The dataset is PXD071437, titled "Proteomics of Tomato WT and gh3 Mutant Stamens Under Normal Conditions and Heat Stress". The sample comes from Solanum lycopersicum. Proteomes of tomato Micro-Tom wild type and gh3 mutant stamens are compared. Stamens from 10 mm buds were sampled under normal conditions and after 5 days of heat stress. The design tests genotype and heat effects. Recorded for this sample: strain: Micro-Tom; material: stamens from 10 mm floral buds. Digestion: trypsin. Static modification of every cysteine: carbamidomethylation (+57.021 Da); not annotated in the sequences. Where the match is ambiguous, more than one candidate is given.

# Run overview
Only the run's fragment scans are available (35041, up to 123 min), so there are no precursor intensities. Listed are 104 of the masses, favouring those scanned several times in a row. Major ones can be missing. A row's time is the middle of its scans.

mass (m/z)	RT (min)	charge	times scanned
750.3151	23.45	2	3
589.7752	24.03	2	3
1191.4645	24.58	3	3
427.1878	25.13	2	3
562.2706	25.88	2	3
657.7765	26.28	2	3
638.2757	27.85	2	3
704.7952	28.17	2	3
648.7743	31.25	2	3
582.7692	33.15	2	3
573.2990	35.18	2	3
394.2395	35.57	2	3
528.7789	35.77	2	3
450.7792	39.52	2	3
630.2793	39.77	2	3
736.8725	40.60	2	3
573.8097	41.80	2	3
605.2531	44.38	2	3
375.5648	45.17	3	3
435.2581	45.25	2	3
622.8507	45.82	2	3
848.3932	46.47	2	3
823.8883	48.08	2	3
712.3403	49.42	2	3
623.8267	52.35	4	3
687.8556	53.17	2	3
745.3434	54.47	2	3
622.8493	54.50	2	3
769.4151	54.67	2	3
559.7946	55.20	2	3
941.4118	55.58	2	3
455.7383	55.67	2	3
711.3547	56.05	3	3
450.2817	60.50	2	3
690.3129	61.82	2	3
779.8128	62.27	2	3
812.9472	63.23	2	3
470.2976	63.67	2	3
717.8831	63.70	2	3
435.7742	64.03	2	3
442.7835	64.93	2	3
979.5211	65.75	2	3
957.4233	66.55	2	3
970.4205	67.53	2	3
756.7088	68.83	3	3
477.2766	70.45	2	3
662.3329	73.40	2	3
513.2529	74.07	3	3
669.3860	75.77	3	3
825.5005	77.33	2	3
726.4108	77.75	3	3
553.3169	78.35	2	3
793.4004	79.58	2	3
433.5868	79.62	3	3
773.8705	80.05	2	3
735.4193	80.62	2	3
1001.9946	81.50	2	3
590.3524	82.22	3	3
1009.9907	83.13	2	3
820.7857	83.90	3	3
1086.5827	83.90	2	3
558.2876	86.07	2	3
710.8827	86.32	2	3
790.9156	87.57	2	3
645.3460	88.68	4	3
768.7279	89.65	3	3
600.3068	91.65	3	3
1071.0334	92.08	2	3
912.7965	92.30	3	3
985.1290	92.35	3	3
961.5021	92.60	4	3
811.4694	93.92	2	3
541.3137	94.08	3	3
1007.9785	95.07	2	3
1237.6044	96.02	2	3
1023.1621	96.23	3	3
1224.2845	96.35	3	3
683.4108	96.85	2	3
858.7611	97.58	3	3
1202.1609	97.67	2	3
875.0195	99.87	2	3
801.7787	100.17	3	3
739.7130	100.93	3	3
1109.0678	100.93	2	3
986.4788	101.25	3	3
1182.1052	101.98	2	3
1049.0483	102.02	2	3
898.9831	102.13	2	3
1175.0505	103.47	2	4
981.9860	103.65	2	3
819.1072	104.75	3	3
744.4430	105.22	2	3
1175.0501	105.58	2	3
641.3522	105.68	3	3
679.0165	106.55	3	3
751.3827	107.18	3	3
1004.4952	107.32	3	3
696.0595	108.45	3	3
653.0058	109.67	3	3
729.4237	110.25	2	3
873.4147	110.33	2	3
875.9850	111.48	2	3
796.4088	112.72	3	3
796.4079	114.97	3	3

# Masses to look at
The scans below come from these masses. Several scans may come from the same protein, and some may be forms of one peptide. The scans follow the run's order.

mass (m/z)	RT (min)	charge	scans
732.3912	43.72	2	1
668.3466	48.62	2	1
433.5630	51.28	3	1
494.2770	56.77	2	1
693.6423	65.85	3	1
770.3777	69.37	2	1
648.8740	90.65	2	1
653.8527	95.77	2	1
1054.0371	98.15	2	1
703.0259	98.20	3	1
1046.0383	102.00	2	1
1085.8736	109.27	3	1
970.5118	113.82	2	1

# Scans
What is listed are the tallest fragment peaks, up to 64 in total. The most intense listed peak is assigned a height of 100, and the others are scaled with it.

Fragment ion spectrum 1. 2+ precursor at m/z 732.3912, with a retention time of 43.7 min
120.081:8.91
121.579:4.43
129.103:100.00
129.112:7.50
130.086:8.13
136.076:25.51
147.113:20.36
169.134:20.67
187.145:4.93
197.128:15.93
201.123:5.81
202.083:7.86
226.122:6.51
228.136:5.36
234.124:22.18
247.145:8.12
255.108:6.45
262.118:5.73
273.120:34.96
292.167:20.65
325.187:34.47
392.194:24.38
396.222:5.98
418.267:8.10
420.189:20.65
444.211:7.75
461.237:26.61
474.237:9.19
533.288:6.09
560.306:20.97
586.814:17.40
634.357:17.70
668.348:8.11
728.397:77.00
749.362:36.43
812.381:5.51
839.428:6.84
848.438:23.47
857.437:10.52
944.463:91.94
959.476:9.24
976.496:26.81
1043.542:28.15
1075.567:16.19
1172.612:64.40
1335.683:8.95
Interpretation: KYPVQVSEDGTIK
How sure: 99%
Peaks accounted for:
y1-H2O 129.10
y1-NH3 130.09
immonium Y 136.08
y1 147.11
b2 292.17
int PVQ 325.19
y4 418.27
int QVSE 444.21
y5 533.29
y11(2+) 586.81
y12(2+) 668.35
y7 749.36
y8 848.44
y9-NH3 959.48
y9 976.50
y10 1075.57
y11 1172.61
y12 1335.68

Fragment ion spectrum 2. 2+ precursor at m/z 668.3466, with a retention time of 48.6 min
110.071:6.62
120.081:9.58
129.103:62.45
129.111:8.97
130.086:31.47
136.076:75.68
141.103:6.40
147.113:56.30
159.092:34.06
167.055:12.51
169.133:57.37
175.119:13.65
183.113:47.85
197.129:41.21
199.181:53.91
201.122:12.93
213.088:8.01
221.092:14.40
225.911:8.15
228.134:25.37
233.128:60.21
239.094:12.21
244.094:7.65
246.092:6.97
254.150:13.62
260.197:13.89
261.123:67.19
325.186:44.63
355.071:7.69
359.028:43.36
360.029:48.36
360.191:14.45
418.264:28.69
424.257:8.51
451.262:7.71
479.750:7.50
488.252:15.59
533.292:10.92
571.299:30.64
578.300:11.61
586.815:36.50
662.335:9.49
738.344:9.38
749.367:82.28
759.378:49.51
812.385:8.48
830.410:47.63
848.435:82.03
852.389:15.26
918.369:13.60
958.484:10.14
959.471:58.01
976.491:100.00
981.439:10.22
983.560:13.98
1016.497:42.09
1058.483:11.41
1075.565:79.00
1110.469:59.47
Relative to scan 1, this peptide measures about 128.09 Da lighter. Recurring here: that scan's y1, y4, y5, y7, y8, y9, y10 and y11(2+).
Interpretation: YPVQVSEDGTIK
How sure: 90%
Peaks accounted for:
y1-H2O 129.10
y1-NH3 130.09
immonium Y 136.08
y1 147.11
int PV-CO 169.13
int PV 197.13
int VQ 228.13
a2 233.13
y2 260.20
b2 261.12
int PVQ 325.19
b3 360.19
y4 418.26
int PVQV 424.26
y9-H2O(2+) 479.75
b4 488.25
y5 533.29
y11-NH3(2+) 578.30
y11(2+) 586.82
y6 662.34
y7 749.37
y8 848.44
y9-H2O 958.48
y9-NH3 959.47
y9 976.49
b10-H2O 1058.48
y10 1075.57

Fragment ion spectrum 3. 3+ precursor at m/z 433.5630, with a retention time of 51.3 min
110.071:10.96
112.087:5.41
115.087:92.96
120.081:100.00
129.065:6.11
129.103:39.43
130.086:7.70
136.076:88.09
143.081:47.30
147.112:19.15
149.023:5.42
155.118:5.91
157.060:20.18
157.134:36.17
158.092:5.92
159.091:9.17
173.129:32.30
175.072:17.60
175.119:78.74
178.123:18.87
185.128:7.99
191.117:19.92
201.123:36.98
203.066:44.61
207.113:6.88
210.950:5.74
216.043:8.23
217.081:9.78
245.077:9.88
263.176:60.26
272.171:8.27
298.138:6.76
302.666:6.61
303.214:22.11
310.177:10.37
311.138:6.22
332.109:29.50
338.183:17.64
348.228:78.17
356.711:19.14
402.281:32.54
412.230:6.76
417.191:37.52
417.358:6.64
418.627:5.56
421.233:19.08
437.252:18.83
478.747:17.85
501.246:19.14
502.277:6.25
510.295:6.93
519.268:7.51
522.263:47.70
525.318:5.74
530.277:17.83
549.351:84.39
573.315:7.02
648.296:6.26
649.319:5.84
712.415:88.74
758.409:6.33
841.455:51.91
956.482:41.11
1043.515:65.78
Interpretation: AALSDEYFVKR
How sure: 99%
Peaks accounted for:
immonium R-NH3 112.09
a2 115.09
immonium F 120.08
immonium Y 136.08
b2 143.08
int AL-CO 157.13
y1-NH3 158.09
int LS-CO 173.13
int SD-CO 175.07
y1 175.12
int AL 185.13
int LS 201.12
int SD 203.07
int DE-CO 217.08
int DE 245.08
y2 303.21
int YF 311.14
int SDE 332.11
y5(2+) 356.71
y3 402.28
y6-H2O(2+) 412.23
y6(2+) 421.23
y7(2+) 478.75
y8(2+) 522.26
y4 549.35
y5 712.42
y6 841.46
y7 956.48
y8 1043.52

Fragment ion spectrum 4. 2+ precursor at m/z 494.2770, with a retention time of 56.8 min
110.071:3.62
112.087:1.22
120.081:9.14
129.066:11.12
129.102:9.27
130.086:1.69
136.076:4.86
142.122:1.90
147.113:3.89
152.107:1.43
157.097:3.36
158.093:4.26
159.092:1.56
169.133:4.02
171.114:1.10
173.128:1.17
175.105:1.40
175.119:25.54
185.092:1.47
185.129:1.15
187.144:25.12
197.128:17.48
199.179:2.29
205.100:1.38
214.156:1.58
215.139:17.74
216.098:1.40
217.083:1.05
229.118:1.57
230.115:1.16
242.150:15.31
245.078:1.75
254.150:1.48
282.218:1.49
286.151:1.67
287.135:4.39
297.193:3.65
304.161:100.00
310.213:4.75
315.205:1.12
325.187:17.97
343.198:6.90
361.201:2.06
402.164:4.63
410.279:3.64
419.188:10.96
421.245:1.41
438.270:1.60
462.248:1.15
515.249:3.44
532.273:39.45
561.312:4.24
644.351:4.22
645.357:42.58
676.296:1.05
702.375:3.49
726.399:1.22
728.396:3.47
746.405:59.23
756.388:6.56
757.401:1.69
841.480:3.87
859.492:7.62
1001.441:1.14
Interpretation: GALTIIDER
How sure: 99%
Peaks accounted for:
immonium R-NH3 112.09
b2 129.07
y1-NH3 158.09
y1 175.12
int AL 185.13
int LT-CO 187.14
int LT-H2O 197.13
a3 214.16
int LT 215.14
int DE-CO 217.08
int ID 229.12
b3 242.15
int DE 245.08
y2-H2O 286.15
y2-NH3 287.14
y2 304.16
a4 315.21
b4-H2O 325.19
b4 343.20
y3-NH3 402.16
y3 419.19
y7-H2O(2+) 421.25
b5-H2O 438.27
y4-NH3 515.25
y4 532.27
y5 645.36
y6-H2O 728.40
y6 746.41
y7-H2O 841.48
y7 859.49

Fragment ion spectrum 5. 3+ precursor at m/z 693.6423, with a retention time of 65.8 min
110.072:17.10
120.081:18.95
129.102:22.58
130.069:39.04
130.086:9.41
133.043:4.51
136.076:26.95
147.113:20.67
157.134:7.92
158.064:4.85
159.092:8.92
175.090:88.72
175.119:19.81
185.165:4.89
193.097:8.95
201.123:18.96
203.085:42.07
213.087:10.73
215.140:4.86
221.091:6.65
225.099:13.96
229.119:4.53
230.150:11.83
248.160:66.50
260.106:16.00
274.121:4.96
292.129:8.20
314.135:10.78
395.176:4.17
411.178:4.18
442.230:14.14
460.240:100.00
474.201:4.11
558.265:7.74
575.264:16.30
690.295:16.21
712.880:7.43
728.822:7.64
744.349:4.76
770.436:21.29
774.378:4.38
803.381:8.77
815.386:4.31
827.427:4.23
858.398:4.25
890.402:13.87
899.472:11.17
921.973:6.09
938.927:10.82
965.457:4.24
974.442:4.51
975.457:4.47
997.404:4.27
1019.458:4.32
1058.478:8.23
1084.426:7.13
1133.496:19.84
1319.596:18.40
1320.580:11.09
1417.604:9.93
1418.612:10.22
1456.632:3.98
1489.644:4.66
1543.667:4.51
Interpretation: MAGYLSHWNESLDDPDTK
How sure: 99%
Peaks accounted for:
immonium H 110.07
y1-H2O 129.10
y1-NH3 130.09
immonium Y 136.08
y1 147.11
immonium W 159.09
a2 175.09
int GY-CO 193.10
int LS 201.12
b2 203.09
int DP 213.09
int GY 221.09
int SH 225.10
int LD 229.12
y2-H2O 230.15
y2 248.16
b3 260.11
int AGY 292.13
int PDT 314.14
int SHW 411.18
y4-H2O 442.23
y4 460.24
y5 575.26
y6 690.30
y12(2+) 728.82
y7 803.38
y8 890.40
y16(2+) 938.93
y17(2+) 974.44
y9 1019.46
y10 1133.50
y12 1456.63
y13 1543.67

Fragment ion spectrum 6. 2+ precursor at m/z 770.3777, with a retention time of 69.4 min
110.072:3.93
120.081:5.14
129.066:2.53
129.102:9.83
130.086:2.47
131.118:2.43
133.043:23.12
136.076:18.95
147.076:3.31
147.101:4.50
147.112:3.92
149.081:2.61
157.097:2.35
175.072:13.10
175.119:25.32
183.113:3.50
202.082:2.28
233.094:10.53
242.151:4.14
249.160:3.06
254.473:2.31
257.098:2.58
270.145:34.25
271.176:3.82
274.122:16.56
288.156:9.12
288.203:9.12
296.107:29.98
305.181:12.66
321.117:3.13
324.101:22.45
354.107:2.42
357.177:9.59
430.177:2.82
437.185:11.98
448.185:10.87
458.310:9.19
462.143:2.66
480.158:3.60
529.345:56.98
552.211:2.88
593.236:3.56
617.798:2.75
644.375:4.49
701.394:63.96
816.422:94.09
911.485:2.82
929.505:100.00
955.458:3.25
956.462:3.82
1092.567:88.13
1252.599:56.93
Interpretation: SSICYIDGDAGILR
How sure: 99%
Peaks accounted for:
int AG 129.07
immonium C(cam) 133.04
immonium Y 136.08
a2 147.08
b2 175.07
y1 175.12
int AGI 242.15
b3-H2O 270.15
y2-NH3 271.18
int IC 274.12
b3 288.16
y2 288.20
int CY-CO 296.11
int CY 324.10
int DAGI 357.18
b4-H2O 430.18
int ICY 437.19
b4 448.19
y4 458.31
y5 529.35
int CYID 552.21
b5-H2O 593.24
y11-H2O(2+) 617.80
y6 644.38
y7 701.39
y8 816.42
y9 929.51
y10 1092.57
y11 1252.60

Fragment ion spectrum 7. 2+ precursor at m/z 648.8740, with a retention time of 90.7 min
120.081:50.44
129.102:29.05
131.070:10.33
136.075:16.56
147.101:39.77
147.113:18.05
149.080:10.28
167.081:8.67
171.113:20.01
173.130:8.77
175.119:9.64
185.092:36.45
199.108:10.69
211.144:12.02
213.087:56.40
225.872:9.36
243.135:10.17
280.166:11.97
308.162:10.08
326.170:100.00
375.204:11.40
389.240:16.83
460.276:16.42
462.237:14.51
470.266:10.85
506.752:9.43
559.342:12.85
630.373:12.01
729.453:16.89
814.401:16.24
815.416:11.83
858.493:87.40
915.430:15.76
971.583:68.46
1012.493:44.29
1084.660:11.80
Interpretation: DPLIEVAVALEK
How sure: 99%
Peaks accounted for:
y1-H2O 129.10
y1 147.11
int VA 171.11
a2 185.09
int PL 211.14
b2 213.09
int IE 243.14
b3-H2O 308.16
b3 326.17
y3 389.24
y4 460.28
y5 559.34
y7 729.45
y8 858.49
y9 971.58
y10 1084.66

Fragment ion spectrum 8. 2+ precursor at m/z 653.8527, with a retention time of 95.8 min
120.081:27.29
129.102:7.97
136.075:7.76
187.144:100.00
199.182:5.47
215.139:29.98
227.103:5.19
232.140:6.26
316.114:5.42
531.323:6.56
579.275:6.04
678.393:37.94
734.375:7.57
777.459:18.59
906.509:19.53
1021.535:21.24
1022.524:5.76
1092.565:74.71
Interpretation: TLADEVFSIVGR
How sure: 99%
Peaks accounted for:
immonium F 120.08
a2 187.14
b2 215.14
y2 232.14
int ADE 316.11
y5 531.32
y6 678.39
y7 777.46
y8 906.51
y9 1021.54
y10 1092.57

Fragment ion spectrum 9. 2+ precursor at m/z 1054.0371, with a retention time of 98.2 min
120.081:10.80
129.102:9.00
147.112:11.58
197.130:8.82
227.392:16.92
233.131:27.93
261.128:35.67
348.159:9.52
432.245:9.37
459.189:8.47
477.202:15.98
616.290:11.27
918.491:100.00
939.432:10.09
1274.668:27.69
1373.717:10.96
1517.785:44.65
Interpretation: M[Oxidation]LSEIGSVENIPEFLEGVK
How sure: 99%
Peaks accounted for:
immonium F 120.08
y1-H2O 129.10
y1 147.11
b2-CH4SO 197.13
a2 233.13
b2 261.13
b3 348.16
y4 432.25
b4-H2O 459.19
b4 477.20
y8 918.49
y11 1274.67
y12 1373.72
y14 1517.79

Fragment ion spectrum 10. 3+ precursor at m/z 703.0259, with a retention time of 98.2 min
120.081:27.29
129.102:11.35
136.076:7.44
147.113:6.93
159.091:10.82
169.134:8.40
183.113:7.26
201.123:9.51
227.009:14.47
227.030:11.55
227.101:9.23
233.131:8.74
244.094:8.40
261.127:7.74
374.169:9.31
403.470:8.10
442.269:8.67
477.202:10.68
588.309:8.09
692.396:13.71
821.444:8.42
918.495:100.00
Same neutral mass as scan 9, at another charge and at about the same time. Recurring here: scan 9's b2, b4, y1 and y8.
Interpretation: M[Oxidation]LSEIGSVENIPEFLEGVK
How sure: 90%
Peaks accounted for:
immonium F 120.08
y1-H2O 129.10
y1 147.11
int LS-H2O 183.11
int LS 201.12
int PE 227.10
a2 233.13
int EN 244.09
b2 261.13
int PEF 374.17
b4 477.20
y6 692.40
y7 821.44
y8 918.50

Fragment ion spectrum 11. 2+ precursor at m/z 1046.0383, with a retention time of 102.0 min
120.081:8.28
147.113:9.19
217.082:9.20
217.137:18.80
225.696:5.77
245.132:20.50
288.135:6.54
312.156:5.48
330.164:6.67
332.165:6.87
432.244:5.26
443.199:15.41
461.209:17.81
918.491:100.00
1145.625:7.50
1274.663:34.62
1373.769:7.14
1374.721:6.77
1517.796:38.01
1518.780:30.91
Relative to scan 10, the neutral mass is about 15.99 Da lighter. Recurring here: scan 10's y1 and y8. Shifted by that mass: that scan's b2 to 245.13, b4 to 461.21.
Interpretation: MLSEIGSVENIPEFLEGVK
How sure: 99%
Peaks accounted for:
immonium F 120.08
y1 147.11
int SE 217.08
a2 217.14
b2 245.13
int LSE-H2O 312.16
int LSE 330.16
b3 332.17
y4 432.24
b4-H2O 443.20
b4 461.21
y8 918.49
y10 1145.63
y11 1274.66
y14 1517.80

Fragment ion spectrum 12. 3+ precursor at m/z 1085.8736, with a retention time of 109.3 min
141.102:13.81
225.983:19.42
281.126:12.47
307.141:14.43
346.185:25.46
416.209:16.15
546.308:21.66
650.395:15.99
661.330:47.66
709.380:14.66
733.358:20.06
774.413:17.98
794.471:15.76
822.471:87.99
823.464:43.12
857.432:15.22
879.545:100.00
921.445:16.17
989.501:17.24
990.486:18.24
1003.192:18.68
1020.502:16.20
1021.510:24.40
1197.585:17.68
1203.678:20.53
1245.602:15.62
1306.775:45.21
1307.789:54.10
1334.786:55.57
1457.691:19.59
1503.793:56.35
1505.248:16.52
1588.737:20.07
Interpretation: MAGRPPVLPSNNLSYAENFLYM[Oxidation]LDSLGNR
How sure: 90%
Peaks accounted for:
y3 346.19
b4 416.21
y5 546.31
y6 661.33
b7 709.38
y7 774.41
a8 794.47
b8 822.47
y8 921.45
b19-NH3(2+) 1021.51
y10 1197.59

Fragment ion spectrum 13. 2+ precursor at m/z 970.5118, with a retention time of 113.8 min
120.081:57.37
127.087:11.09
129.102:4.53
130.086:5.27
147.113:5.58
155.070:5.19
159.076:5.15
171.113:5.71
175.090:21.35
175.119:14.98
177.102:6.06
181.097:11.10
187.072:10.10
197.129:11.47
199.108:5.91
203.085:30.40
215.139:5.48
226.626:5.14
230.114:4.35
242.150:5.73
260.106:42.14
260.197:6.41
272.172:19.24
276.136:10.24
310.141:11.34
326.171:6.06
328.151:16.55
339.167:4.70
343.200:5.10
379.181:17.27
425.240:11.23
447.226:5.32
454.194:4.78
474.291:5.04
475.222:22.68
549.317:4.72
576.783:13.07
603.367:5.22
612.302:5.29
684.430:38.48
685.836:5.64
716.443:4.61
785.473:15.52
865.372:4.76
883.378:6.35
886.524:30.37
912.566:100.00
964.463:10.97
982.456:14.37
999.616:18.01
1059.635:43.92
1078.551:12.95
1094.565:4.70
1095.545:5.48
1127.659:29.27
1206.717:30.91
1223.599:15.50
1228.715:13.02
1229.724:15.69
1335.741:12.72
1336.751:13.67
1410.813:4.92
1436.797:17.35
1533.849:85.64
Interpretation: AMGFPTEFFPVLFAIPR
How sure: 99%
Peaks accounted for:
immonium F 120.08
int PT-CO 171.11
a2 175.09
y1 175.12
int PT-H2O 181.10
int PV 197.13
int PT 199.11
b2 203.09
b3 260.11
y2 272.17
int PTE-H2O 310.14
int PTE 328.15
int FPTE 475.22
y5 603.37
y6 716.44
y8 912.57
y9 1059.64
y11 1335.74
y11 iso1 1336.75
y12 1436.80
y13 1533.85

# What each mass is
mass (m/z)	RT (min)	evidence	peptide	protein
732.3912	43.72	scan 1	KYPVQVSEDGTIK	Citrate synthase (A0A3Q7J4V1)
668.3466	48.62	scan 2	YPVQVSEDGTIK	Citrate synthase (A0A3Q7J4V1)
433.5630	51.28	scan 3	AALSDEYFVKR	Citrate synthase (A0A3Q7J4V1)
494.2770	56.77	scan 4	GALTIIDER	Citrate synthase (A0A3Q7J4V1)
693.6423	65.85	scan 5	MAGYLSHWNESLDDPDTK	Citrate synthase (A0A3Q7J4V1)
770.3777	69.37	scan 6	SSICYIDGDAGILR	Citrate synthase (A0A3Q7J4V1)
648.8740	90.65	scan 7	DPLIEVAVALEK	Citrate synthase (A0A3Q7J4V1)
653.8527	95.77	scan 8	TLADEVFSIVGR	Citrate synthase (A0A3Q7J4V1)
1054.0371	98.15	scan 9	M[Oxidation]LSEIGSVENIPEFLEGVK	Citrate synthase (A0A3Q7J4V1)
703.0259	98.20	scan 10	M[Oxidation]LSEIGSVENIPEFLEGVK	Citrate synthase (A0A3Q7J4V1)
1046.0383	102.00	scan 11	MLSEIGSVENIPEFLEGVK	Citrate synthase (A0A3Q7J4V1)
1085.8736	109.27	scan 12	MAGRPPVLPSNNLSYAENFLYM[Oxidation]LDSLGNR	Citrate synthase (A0A3Q7J4V1)
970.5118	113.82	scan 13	AMGFPTEFFPVLFAIPR	Citrate synthase (A0A3Q7J4V1)

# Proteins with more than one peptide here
- Scans 1, 2, 3, 4, 5, 6, 7, 8, 9, 10, 11, 12 and 13: 11 peptides of Citrate synthase (LOC101260902, A0A3Q7J4V1). These scans cover residues 55-63, 67-79, 110-123, 242-270, 337-355, 381-415 and 431-465 of its 514 residues.